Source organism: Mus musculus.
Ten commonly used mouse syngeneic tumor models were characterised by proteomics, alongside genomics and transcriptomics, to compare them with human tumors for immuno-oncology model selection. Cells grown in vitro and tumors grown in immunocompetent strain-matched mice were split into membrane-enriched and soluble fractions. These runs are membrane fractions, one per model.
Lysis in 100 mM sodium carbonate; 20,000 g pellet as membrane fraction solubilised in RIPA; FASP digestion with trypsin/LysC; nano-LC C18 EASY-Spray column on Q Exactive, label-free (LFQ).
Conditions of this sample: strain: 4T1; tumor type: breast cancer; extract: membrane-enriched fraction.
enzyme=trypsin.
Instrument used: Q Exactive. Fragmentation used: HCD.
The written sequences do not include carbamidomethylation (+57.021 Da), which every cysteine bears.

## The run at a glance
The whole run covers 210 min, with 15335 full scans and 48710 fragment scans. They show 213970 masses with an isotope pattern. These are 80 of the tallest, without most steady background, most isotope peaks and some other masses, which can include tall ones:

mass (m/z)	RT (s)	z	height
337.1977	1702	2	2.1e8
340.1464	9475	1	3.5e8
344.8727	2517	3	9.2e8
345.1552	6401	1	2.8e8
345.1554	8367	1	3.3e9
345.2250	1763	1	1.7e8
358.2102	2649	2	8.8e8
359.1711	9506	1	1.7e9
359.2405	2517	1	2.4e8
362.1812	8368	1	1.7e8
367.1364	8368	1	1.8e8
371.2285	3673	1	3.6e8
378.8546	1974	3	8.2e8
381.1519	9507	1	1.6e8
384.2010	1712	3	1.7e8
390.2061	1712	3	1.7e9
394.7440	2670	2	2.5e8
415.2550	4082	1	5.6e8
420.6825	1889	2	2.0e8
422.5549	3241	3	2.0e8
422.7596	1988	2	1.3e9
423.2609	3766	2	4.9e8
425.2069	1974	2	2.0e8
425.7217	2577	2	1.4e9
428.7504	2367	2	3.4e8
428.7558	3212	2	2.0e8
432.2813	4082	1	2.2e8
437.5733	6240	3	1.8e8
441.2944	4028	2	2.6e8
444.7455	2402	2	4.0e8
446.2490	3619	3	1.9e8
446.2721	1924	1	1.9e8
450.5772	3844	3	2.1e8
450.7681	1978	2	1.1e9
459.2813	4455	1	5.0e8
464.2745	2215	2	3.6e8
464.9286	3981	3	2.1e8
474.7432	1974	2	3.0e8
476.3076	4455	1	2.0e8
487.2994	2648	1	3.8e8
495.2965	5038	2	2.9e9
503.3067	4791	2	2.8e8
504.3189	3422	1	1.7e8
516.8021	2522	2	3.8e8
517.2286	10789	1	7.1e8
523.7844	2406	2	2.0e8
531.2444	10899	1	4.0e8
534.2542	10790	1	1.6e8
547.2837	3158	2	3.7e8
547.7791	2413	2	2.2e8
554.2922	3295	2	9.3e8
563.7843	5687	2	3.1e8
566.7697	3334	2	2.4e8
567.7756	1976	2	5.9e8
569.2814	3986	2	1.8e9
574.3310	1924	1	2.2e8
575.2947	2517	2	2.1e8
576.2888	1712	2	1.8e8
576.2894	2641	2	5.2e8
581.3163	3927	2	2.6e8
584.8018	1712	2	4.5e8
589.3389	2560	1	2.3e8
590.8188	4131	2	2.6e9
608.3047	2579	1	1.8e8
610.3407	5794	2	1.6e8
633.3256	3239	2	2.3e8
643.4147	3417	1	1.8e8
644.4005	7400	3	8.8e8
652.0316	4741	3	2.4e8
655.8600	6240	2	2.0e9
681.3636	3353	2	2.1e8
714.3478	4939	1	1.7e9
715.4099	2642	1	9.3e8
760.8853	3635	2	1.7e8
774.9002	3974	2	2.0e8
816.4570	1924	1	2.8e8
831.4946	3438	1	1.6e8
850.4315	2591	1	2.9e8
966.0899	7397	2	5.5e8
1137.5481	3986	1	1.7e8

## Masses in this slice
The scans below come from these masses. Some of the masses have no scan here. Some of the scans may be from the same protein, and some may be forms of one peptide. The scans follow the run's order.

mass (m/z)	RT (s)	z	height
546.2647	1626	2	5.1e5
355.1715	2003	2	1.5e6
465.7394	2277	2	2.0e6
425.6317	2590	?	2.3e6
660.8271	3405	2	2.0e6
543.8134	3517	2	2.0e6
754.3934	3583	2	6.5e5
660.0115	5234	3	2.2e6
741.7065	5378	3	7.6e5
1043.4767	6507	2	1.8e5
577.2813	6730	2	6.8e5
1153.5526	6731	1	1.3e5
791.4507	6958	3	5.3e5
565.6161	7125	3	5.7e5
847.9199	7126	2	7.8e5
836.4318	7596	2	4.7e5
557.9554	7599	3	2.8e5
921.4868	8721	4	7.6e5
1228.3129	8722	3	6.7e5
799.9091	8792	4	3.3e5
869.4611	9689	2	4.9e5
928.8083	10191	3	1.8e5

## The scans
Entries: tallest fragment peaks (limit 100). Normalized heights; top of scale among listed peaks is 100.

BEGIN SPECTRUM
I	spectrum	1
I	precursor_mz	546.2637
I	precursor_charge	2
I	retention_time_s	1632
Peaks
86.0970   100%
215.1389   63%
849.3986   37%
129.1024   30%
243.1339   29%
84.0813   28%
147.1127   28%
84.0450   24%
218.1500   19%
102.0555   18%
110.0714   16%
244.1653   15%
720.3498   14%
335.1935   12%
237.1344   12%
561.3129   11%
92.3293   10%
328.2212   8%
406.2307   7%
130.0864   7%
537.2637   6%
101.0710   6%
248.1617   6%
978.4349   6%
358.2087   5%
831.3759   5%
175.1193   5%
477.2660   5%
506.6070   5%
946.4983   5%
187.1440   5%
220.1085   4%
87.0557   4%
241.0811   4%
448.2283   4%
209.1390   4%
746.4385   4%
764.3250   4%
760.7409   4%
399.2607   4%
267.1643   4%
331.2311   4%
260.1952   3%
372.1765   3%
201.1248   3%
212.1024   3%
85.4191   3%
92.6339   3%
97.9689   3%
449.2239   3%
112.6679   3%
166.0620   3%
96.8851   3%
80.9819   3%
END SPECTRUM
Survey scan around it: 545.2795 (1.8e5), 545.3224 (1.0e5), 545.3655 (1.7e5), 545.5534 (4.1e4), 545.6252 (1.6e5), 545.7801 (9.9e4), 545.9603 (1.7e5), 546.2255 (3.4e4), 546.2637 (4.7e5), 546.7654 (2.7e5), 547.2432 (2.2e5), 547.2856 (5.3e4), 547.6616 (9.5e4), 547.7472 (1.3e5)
Proposed sequence: LEENEAASTK
Certainty: high, 99%
Peak assignments: y1 at 147.1127 | y2 at 248.1617 | y3 at 335.1935 | y4 at 406.2307 | y5 at 477.2660 | y7 at 720.3498 | y8 at 849.3986 | y9 at 978.4349 | b2 at 243.1339 | b3 at 372.1765 | y1-H2O at 129.1024 | y1-NH3 at 130.0864 | y8-H2O at 831.3759 | a2 at 215.1389 | precursor-H2O^2 at 537.2637 | immonium E-H2O at 84.0450 | immonium K-NH3 at 84.0813 | immonium L/I at 86.0970 | immonium N at 87.0557 | immonium E at 102.0555

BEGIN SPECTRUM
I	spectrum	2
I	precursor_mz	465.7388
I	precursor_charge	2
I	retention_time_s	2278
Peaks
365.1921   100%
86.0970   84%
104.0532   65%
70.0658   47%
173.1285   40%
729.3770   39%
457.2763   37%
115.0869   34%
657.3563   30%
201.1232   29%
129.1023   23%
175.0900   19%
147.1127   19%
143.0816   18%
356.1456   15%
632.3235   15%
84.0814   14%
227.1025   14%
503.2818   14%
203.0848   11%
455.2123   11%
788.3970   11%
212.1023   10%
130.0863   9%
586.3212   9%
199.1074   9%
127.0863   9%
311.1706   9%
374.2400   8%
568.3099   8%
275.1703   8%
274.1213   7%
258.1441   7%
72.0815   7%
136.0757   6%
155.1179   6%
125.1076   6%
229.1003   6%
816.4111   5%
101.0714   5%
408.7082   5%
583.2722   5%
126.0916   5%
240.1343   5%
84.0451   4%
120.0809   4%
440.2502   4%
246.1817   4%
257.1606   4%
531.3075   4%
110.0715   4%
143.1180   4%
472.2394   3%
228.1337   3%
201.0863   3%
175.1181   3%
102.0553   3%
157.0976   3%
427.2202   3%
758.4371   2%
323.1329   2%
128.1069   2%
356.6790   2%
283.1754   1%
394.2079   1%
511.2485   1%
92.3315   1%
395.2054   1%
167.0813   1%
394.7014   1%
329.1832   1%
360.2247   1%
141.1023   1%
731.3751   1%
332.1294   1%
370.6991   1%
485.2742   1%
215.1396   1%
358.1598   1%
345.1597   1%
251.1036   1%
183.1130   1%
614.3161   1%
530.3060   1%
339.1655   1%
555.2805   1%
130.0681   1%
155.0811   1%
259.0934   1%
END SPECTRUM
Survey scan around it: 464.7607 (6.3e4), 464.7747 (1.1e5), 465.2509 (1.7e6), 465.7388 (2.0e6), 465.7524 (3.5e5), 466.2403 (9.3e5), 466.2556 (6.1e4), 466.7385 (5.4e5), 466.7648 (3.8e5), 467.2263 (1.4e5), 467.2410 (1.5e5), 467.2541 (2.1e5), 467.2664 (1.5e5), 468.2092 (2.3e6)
Proposed sequence: AAMAEPNVK
Certainty: high, 99%
Peak assignments: y1 at 147.1127 | y2 at 246.1817 | y3 at 360.2247 | y4 at 457.2763 | y5 at 586.3212 | y6 at 657.3563 | y6^2 at 329.1832 | y7 at 788.3970 | y7^2 at 394.7014 | b2 at 143.0816 | b3 at 274.1213 | b4 at 345.1597 | y1-H2O at 129.1023 | y1-NH3 at 130.0863 | y4-NH3 at 440.2502 | y5-H2O at 568.3099 | a2 at 115.0869 | int(PNV) at 311.1706 | int(MAE) at 332.1294 | immonium P at 70.0658 | immonium V at 72.0815 | immonium E-H2O at 84.0451 | immonium K-NH3 at 84.0814 | immonium E at 102.0553 | immonium M at 104.0532 | y7^2 iso1 at 395.2054
Probable co-eluting peptide: LSPEEVQK, charge 2, m/z 465.25; its peaks: b2 at 201.1232 | y2 at 275.1703 | y3 at 374.2400 | b4 at 427.2202 | y4 at 503.2818 | y5 at 632.3235 | y6 at 729.3770 | y7 at 816.4111

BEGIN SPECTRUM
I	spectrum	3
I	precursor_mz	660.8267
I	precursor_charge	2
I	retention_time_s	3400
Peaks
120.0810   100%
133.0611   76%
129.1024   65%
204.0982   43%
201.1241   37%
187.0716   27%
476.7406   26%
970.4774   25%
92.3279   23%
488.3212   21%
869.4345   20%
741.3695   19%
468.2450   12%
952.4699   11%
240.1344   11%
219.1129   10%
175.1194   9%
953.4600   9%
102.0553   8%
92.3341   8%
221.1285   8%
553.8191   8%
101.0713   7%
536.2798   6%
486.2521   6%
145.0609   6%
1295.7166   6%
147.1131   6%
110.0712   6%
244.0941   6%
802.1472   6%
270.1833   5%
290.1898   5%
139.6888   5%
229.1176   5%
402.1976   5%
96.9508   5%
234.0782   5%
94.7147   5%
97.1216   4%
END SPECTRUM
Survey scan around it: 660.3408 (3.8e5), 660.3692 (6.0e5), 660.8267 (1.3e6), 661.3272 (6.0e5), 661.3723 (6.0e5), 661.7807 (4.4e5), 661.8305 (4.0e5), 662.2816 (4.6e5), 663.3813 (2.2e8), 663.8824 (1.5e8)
Proposed sequence: GSEKPLEQTFAN
Certainty: high, 99%
Peak assignments: y1 at 133.0611 | y2 at 204.0982 | b2 at 145.0609 | b4 at 402.1976 | b7 at 741.3695 | b8 at 869.4345 | b9 at 970.4774 | y2-NH3 at 187.0716 | b9-H2O at 952.4699 | b9-NH3 at 953.4600 | b9-H2O^2 at 476.7406 | int(FA) at 219.1129 | int(PLEQ) at 468.2450 | immonium Q at 101.0713 | immonium E at 102.0553 | immonium F at 120.0810

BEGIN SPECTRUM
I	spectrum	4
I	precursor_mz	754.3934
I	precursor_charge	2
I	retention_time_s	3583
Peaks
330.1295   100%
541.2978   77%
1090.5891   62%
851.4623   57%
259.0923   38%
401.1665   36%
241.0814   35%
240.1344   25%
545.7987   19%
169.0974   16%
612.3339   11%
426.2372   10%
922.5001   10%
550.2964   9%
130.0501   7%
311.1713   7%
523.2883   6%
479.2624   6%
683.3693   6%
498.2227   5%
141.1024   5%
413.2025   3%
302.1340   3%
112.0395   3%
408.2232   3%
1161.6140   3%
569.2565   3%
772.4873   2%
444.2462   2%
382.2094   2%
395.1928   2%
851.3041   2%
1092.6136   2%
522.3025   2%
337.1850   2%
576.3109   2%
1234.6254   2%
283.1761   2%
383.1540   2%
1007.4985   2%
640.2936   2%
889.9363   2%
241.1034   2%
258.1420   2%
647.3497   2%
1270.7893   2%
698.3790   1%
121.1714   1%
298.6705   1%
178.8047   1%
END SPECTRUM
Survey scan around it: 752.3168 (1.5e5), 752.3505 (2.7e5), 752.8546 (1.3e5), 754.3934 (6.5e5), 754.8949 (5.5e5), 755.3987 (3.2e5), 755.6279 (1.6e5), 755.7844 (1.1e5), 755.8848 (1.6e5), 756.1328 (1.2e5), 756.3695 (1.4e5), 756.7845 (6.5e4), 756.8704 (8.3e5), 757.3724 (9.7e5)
Proposed sequence: EEALNKVQTSNFK
Certainty: fairly high, 85%
Peak assignments: y3 at 408.2232 | b2 at 259.0923 | b3 at 330.1295 | y10-NH3 at 1161.6140 | b2-H2O at 241.0814 | a3 at 302.1340

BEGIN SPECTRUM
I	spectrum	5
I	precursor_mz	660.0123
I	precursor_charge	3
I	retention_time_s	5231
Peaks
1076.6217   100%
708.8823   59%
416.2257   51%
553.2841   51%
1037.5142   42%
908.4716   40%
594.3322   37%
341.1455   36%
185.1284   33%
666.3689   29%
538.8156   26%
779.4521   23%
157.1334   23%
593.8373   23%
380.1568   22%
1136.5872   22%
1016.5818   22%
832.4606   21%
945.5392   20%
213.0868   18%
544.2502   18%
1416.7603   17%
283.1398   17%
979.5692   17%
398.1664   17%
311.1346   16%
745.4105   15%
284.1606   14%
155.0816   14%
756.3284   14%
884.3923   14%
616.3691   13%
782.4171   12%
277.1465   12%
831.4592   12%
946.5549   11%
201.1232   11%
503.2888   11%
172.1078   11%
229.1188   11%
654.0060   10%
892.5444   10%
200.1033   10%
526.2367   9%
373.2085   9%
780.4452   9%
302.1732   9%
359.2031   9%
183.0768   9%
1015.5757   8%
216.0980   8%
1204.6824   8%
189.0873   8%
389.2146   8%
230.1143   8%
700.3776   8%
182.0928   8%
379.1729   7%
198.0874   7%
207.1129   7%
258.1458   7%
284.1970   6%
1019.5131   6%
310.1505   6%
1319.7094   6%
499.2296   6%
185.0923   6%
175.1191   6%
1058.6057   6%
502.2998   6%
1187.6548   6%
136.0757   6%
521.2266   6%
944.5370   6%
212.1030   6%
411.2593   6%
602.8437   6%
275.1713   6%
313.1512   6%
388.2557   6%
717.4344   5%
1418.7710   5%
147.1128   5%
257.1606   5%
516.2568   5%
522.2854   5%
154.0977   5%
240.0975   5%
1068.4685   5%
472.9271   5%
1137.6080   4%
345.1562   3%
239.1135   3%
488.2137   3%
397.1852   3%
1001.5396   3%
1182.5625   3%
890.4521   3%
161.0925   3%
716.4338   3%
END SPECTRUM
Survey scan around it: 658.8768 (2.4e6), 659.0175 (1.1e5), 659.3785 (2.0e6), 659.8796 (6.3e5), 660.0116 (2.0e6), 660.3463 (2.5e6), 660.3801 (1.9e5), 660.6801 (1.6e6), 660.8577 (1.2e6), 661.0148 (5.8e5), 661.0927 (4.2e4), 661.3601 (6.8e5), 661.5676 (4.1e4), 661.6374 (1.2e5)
Proposed sequence: QAGASFPDQPSLLLHGPSR
Certainty: high, 99%
Peak assignments: y1 at 175.1191 | y3 at 359.2031 | y4 at 416.2257 | y5 at 553.2841 | y5^2 at 277.1465 | y6 at 666.3689 | y7 at 779.4521 | y8 at 892.5444 | y9 at 979.5692 | y10 at 1076.6217 | y10^2 at 538.8156 | y11 at 1204.6824 | y11^2 at 602.8437 | y12 at 1319.7094 | y13 at 1416.7603 | y13^2 at 708.8823 | y14^2 at 782.4171 | b2 at 200.1033 | y10-H2O at 1058.6057 | y11-NH3 at 1187.6548 | y11-H2O^2 at 593.8373 | y11-NH3^2 at 594.3322 | y13-NH3^2 at 700.3776 | b2-H2O at 182.0928 | b2-NH3 at 183.0768 | b3-H2O at 239.1135 | b3-NH3 at 240.0975 | b4-H2O at 310.1505 | b4-NH3 at 311.1346 | b5-H2O at 397.1852 | b5-NH3 at 398.1664 | b6-H2O at 544.2502 | b8-H2O at 756.3284 | b9-H2O at 884.3923 | b11-H2O at 1068.4685 | a2 at 172.1078 | precursor-H2O^3 at 654.0060 | int(GP) at 155.0816 | int(PS) at 185.0923 | int(GAS-H2O) at 198.0874 | int(SL) at 201.1232 | int(PD) at 213.0868 | int(GAS) at 216.0980 | int(QPS) at 313.1512 | int(PDQ) at 341.1455 | int(HGPS) at 379.1729 | int(PSLL) at 411.2593 | int(FPDQ) at 488.2137

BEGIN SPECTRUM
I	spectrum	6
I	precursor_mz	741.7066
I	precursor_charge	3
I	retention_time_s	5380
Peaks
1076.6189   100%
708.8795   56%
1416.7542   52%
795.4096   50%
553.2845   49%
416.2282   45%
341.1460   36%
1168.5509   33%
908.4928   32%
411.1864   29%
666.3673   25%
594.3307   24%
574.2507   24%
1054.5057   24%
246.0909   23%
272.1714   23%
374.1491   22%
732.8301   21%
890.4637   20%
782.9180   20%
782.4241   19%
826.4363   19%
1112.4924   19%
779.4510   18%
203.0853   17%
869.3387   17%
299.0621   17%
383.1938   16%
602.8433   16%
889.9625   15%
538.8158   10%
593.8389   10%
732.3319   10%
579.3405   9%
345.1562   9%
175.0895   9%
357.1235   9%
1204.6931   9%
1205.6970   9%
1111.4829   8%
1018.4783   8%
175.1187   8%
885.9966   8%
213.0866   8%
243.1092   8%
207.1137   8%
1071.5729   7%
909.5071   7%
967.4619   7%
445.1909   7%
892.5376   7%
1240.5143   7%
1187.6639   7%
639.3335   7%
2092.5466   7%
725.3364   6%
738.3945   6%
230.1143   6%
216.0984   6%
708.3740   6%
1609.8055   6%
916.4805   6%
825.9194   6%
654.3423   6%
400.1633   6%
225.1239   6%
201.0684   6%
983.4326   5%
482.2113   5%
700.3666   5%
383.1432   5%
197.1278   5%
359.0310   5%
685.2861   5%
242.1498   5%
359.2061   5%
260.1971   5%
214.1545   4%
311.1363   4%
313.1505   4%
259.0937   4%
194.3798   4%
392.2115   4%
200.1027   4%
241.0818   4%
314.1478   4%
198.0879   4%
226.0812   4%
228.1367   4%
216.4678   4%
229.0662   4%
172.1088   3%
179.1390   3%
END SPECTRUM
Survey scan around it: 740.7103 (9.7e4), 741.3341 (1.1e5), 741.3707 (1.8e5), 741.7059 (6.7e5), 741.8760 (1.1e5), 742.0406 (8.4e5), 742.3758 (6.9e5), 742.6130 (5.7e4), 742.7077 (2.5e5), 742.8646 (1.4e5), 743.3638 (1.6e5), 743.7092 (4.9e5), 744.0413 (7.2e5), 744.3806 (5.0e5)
Against scan 5, the neutral mass is about 245.08 Da heavier. The peaks in common include scan 5's y8, y10, y10^2, y11, y11^2, y13, y13^2 and y14^2. Shifted by that mass: that scan's b2 to 445.1909 (b4 here).
Proposed sequence: MNQAGASFPDQPSLLLHGPSR
Certainty: high, 99%
Peak assignments: y1 at 175.1187 | y3 at 359.2061 | y4 at 416.2282 | y5 at 553.2845 | y6 at 666.3673 | y7 at 779.4510 | y8 at 892.5376 | y10 at 1076.6189 | y10^2 at 538.8158 | y11 at 1204.6931 | y11^2 at 602.8433 | y13 at 1416.7542 | y13^2 at 708.8795 | y14^2 at 782.4241 | y17^2 at 889.9625 | b2 at 246.0909 | b3 at 374.1491 | b4 at 445.1909 | y4-NH3^2 at 200.1027 | y11-NH3 at 1187.6639 | y11-H2O^2 at 593.8389 | y11-NH3^2 at 594.3307 | y13-NH3^2 at 700.3666 | y18-H2O^2 at 916.4805 | b2-NH3 at 229.0662 | b3-NH3 at 357.1235 | int(GAS-H2O) at 198.0879 | int(PD) at 213.0866 | int(GAS) at 216.0984 | int(NQ) at 243.1092 | int(QPS) at 313.1505 | int(NQA) at 314.1478 | int(PDQ) at 341.1460 | y17^2 iso1 at 890.4637 | y11 iso1 at 1205.6970

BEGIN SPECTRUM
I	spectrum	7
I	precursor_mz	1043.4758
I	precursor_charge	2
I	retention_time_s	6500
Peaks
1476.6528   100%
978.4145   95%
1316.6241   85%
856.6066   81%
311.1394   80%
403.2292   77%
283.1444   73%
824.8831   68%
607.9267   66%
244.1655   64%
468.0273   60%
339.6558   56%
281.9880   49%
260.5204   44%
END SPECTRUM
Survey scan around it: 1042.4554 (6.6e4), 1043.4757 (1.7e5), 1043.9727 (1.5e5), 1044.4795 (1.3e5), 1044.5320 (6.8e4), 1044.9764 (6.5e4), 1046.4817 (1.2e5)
Proposed sequence: FYVEACDDGADDVLIIDR
Certainty: low, 60%
Peak assignments: y3 at 403.2292 | y12 at 1316.6241 | y13 at 1476.6528 | b2 at 311.1394 | a2 at 283.1444

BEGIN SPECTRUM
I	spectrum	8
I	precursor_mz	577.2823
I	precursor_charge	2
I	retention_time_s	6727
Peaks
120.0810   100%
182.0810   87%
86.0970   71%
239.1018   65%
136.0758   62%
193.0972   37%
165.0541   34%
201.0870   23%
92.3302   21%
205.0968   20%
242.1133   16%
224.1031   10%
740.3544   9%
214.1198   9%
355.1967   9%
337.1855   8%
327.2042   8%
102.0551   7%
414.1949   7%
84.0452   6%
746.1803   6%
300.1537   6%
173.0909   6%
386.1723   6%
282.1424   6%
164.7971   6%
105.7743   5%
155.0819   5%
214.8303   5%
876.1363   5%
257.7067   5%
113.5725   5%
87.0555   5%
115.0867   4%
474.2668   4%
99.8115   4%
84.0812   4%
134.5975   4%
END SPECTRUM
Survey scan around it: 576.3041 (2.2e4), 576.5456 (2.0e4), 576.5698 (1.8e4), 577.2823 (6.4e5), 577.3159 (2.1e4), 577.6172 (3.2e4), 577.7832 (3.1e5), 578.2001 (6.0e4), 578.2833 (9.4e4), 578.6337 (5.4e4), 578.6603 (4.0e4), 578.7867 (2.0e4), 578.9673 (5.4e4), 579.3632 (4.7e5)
Proposed sequence: EAVNPGSLFGY
Certainty: high, 99%
Peak assignments: y1 at 182.0810 | y2 at 239.1018 | y3 at 386.1723 | y7 at 740.3544 | b2 at 201.0870 | b3 at 300.1537 | b4 at 414.1949 | b3-H2O at 282.1424 | a1 at 102.0551 | a2 at 173.0909 | int(PG) at 155.0819 | int(FG) at 205.0968 | int(VN) at 214.1198 | int(PGS-H2O) at 224.1031 | int(PGS) at 242.1133 | int(PGSL) at 355.1967 | immonium E-H2O at 84.0452 | immonium L/I at 86.0970 | immonium N at 87.0555 | immonium F at 120.0810 | immonium Y at 136.0758

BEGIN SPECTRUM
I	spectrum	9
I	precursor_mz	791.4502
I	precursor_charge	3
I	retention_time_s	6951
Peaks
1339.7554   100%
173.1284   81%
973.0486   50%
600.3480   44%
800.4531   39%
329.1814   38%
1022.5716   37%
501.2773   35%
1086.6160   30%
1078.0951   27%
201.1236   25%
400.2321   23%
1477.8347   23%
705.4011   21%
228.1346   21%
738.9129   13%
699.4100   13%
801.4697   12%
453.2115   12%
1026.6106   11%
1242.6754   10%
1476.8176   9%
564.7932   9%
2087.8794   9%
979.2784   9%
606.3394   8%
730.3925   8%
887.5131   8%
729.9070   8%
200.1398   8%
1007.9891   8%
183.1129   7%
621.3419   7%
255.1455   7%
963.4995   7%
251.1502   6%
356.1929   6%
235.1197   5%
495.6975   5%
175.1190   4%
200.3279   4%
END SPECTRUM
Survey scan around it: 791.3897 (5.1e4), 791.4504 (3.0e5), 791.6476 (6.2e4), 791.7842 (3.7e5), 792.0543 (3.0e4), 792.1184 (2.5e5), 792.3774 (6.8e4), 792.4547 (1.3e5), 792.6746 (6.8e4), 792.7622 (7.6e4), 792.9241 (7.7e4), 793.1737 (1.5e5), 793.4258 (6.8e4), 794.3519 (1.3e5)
Proposed sequence: TVQVGNAILHPTDIITVVTGAPR
Certainty: high, 99%
Peak assignments: y1 at 175.1190 | y4 at 400.2321 | y5 at 501.2773 | y6 at 600.3480 | y7 at 699.4100 | y8 at 800.4531 | y10 at 1026.6106 | y13 at 1339.7554 | y14 at 1476.8176 | y14^2 at 738.9129 | y17^2 at 887.5131 | y19^2 at 973.0486 | y20^2 at 1022.5716 | y21^2 at 1086.6160 | b2 at 201.1236 | b3 at 329.1814 | b14^2 at 730.3925 | y2-NH3 at 255.1455 | y14-H2O^2 at 729.9070 | y21-NH3^2 at 1078.0951 | b2-H2O at 183.1129 | a2 at 173.1284 | int(VQ-CO) at 200.1398 | int(VQ) at 228.1346 | int(HP) at 235.1197 | int(LH) at 251.1502 | int(GNAI) at 356.1929

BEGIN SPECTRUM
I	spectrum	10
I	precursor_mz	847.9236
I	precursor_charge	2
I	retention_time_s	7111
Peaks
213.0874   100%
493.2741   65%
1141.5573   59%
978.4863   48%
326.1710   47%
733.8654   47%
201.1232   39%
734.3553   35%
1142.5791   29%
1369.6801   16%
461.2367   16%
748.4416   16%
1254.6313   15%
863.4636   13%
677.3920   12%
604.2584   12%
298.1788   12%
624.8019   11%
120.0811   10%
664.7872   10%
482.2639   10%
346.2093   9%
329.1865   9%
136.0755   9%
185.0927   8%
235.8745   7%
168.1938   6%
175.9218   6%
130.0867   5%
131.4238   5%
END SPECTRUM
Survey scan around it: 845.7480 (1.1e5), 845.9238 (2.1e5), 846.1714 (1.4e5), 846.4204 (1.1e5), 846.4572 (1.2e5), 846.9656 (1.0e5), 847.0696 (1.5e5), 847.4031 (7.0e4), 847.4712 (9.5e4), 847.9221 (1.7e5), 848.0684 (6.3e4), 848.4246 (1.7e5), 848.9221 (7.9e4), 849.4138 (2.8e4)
Proposed sequence: DIPDLYDDAAIFQAK
Certainty: high, 99%
Peak assignments: y3 at 346.2093 | y4 at 493.2741 | y6 at 677.3920 | y7 at 748.4416 | y8 at 863.4636 | y9 at 978.4863 | y10 at 1141.5573 | y11 at 1254.6313 | y12 at 1369.6801 | y13^2 at 733.8654 | b3 at 326.1710 | y1-NH3 at 130.0867 | y3-NH3 at 329.1865 | a2 at 201.1232 | a3 at 298.1788 | int(PD-CO) at 185.0927 | int(PD) at 213.0874 | int(PDLYD) at 604.2584 | immonium F at 120.0811 | immonium Y at 136.0755

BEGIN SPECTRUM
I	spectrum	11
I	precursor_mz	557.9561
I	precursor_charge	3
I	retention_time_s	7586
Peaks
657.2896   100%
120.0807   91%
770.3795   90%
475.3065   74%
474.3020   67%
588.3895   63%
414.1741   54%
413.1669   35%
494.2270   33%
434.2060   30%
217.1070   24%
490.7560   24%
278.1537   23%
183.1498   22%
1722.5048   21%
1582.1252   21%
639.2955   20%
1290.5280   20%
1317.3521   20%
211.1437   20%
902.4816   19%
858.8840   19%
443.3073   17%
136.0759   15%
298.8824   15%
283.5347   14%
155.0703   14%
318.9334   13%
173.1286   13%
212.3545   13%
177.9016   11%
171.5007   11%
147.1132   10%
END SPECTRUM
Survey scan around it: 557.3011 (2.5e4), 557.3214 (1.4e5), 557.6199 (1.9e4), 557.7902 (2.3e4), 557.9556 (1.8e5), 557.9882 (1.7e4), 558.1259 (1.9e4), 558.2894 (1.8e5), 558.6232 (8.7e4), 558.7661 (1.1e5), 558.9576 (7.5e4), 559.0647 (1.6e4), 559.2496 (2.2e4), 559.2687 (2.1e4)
Proposed sequence: ACSILFPLIYSEMK
Certainty: fairly high, 90%
Peak assignments: y1 at 147.1132 | y2 at 278.1537 | y4 at 494.2270 | y5 at 657.2896 | y6 at 770.3795 | y8^2 at 490.7560 | b8 at 902.4816 | b4-H2O at 414.1741 | int(PL-CO) at 183.1498 | int(PL) at 211.1437 | immonium F at 120.0807 | immonium Y at 136.0759

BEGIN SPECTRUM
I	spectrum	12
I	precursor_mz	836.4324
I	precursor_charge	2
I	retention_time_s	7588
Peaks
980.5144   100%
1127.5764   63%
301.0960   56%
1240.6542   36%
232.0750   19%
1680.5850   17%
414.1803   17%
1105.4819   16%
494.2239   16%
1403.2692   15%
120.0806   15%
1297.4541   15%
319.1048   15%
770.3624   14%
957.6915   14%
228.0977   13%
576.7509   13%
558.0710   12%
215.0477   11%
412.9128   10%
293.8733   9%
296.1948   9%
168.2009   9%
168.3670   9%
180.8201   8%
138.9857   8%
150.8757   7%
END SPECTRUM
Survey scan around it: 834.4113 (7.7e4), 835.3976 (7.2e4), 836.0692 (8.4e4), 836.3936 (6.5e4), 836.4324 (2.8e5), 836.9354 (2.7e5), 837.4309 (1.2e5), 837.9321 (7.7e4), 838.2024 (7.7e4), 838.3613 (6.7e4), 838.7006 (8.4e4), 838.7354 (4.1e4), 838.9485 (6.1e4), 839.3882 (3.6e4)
Proposed sequence: ACSILFPLIYSEMK
Certainty: high, 99%
Peak assignments: y4 at 494.2239 | y6 at 770.3624 | y8 at 980.5144 | y9 at 1127.5764 | y10 at 1240.6542 | b2 at 232.0750 | b3 at 319.1048 | b3-H2O at 301.0960 | b4-H2O at 414.1803 | immonium F at 120.0806

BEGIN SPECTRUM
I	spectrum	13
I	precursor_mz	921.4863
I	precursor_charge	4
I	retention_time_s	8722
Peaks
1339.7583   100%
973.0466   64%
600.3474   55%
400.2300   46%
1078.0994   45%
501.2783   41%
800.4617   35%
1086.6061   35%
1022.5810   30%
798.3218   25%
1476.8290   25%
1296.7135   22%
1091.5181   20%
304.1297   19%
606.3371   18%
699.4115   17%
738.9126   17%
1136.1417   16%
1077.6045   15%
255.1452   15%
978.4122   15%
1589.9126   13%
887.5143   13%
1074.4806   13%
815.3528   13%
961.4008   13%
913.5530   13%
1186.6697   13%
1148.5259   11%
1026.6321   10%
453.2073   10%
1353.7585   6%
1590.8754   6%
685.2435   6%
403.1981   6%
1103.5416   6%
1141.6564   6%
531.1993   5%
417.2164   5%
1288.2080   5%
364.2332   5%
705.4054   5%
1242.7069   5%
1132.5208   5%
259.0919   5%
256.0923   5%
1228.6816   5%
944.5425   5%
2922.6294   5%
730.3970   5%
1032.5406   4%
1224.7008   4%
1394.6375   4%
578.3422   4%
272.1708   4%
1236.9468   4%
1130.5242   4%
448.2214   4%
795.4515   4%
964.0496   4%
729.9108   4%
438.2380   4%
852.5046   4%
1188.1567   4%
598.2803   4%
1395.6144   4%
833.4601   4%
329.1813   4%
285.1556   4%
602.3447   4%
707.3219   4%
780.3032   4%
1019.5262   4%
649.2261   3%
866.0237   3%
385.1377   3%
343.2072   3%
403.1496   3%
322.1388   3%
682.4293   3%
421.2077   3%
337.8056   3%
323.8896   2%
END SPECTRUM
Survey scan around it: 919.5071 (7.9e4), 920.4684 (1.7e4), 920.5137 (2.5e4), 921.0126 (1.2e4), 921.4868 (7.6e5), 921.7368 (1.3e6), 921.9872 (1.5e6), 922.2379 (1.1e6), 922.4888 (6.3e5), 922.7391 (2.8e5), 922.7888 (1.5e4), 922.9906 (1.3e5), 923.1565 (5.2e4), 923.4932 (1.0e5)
Compared with scan 9, the neutral mass is about 1310.59 Da heavier. Recurring here: scan 9's y10, y13, y14, y14^2, y17^2, y19^2, y20^2 and y21^2.
Proposed sequence: GSEEQGNLYIGYTVQVGNAILHPTDIITVVTGAPR
Certainty: high, 99%
Peak assignments: y2 at 272.1708 | y3 at 343.2072 | y4 at 400.2300 | y5 at 501.2783 | y6 at 600.3474 | y7 at 699.4115 | y8 at 800.4617 | y9 at 913.5530 | y10 at 1026.6321 | y11 at 1141.6564 | y12 at 1242.7069 | y13 at 1339.7583 | y14 at 1476.8290 | y14^2 at 738.9126 | y15 at 1589.9126 | y15^2 at 795.4515 | y17^2 at 887.5143 | y18^2 at 944.5425 | y19^2 at 973.0466 | y20^2 at 1022.5810 | y21^2 at 1086.6061 | y22^2 at 1136.1417 | y23^2 at 1186.6697 | y25^2 at 1296.7135 | b4 at 403.1496 | b5 at 531.1993 | b8 at 815.3528 | b9 at 978.4122 | b11 at 1148.5259 | y2-NH3 at 255.1452 | y12-H2O at 1224.7008 | y14-H2O^2 at 729.9108 | y14-NH3^2 at 730.3970 | y19-H2O^2 at 964.0496 | y21-H2O^2 at 1077.6045 | y21-NH3^2 at 1078.0994 | y25-NH3^2 at 1288.2080 | b3-H2O at 256.0923 | b4-H2O at 385.1377 | b7-NH3 at 685.2435 | b8-NH3 at 798.3218 | b9-NH3 at 961.4008 | b10-NH3 at 1074.4806 | b11-H2O at 1130.5242 | b13-H2O at 1394.6375 | b13-NH3 at 1395.6144 | int(EE) at 259.0919 | int(GNL) at 285.1556 | int(GYT-H2O) at 304.1297 | int(GYT) at 322.1388 | int(TVQ) at 329.1813 | int(ILH) at 364.2332 | int(GYTV) at 421.2077 | int(GNLY) at 448.2214

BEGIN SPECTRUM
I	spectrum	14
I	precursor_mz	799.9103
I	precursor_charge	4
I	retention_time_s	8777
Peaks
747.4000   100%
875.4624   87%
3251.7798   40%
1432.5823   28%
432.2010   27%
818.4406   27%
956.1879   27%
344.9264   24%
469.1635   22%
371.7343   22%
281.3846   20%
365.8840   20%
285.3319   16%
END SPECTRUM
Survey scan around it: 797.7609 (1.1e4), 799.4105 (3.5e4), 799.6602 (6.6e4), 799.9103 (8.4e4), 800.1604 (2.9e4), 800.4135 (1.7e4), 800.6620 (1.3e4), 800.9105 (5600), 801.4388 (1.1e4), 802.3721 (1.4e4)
Proposed sequence: SAFGISIASIGDINQDGFQDIAVGAPFEGLGK with an M+2 precursor
Certainty: low, 60%
Peak assignments: y8 at 818.4406 | y9 at 875.4624 | b8 at 747.4000

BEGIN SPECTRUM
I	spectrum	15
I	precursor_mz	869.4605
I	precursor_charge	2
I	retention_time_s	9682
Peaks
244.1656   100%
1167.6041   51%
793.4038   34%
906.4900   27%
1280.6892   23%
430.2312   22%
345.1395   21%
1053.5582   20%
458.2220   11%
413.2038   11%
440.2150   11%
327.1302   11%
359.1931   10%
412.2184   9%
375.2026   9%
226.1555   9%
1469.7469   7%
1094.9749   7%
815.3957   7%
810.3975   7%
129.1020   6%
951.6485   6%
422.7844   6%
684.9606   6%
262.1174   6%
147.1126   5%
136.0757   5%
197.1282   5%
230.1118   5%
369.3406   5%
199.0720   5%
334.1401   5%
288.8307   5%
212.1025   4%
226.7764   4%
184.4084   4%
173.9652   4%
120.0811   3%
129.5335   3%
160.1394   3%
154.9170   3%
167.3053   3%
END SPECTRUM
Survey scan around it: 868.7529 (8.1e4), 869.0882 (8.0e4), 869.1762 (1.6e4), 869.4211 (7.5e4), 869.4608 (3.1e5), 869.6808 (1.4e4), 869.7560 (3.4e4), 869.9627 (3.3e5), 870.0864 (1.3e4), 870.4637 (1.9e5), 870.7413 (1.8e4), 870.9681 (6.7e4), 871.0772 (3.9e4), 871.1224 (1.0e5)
Proposed sequence: unknown

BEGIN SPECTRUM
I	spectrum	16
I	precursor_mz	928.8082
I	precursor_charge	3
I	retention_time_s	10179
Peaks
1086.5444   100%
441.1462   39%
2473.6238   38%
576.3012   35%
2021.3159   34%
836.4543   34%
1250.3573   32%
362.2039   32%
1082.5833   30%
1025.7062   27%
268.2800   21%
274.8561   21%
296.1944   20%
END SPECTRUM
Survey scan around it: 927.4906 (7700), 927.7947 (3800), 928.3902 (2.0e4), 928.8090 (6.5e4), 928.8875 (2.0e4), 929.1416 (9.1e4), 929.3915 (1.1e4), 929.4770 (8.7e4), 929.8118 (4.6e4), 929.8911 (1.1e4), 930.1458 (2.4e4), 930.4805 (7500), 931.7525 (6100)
Proposed sequence: LSILLDQVAEMQDELSYFLVDSAGK
Certainty: low, 60%
Peak assignments: y4 at 362.2039 | y6 at 576.3012 | y8 at 836.4543 | y10 at 1086.5444 | b3-H2O at 296.1944

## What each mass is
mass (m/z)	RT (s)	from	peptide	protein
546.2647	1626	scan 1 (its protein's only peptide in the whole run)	LEENEAASTK	Uba2 (rests on one peptide)
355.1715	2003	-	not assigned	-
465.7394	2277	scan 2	AAMAEPNVK	Sqle
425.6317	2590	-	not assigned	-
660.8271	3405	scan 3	GSEKPLEQTFAN	Sacm1l
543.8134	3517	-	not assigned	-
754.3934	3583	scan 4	EEALNKVQTSNFK	Utrn
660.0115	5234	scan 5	QAGASFPDQPSLLLHGPSR	Itga3
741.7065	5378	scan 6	MNQAGASFPDQPSLLLHGPSR	Itga3
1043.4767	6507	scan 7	FYVEACDDGADDVLIIDR (uncertain)	Sacm1l, if the peptide is right
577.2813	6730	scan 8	EAVNPGSLFGY	Itga3
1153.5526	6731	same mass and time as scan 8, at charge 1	EAVNPGSLFGY	Itga3
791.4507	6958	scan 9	TVQVGNAILHPTDIITVVTGAPR	Itga3
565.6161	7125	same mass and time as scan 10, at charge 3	DIPDLYDDAAIFQAK	Sqle
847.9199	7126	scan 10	DIPDLYDDAAIFQAK	Sqle
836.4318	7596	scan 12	ACSILFPLIYSEMK	Sqle
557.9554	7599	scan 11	ACSILFPLIYSEMK	Sqle
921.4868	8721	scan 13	GSEEQGNLYIGYTVQVGNAILHPTDIITVVTGAPR	Itga3
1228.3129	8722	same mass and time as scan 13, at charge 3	GSEEQGNLYIGYTVQVGNAILHPTDIITVVTGAPR	Itga3
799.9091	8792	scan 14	SAFGISIASIGDINQDGFQDIAVGAPFEGLGK with an M+2 precursor (uncertain)	Itga3, if the peptide is right
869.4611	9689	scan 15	not assigned	-
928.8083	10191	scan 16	LSILLDQVAEMQDELSYFLVDSAGK (uncertain)	Sacm1l, if the peptide is right

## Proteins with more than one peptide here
- Scans 2, 10, 11 and 12: 3 peptides of Squalene monooxygenase (Sqle, P52019). These scans cover residues 234-242, 435-449 and 555-568 of its 572 residues.
- Scans 5, 6, 8, 9 and 13: 5 peptides of Integrin alpha-3 (Itga3, Q62470). These scans cover residues 44-54, 241-275 and 347-367 of its 1053 residues. Scan 14 may belong here too.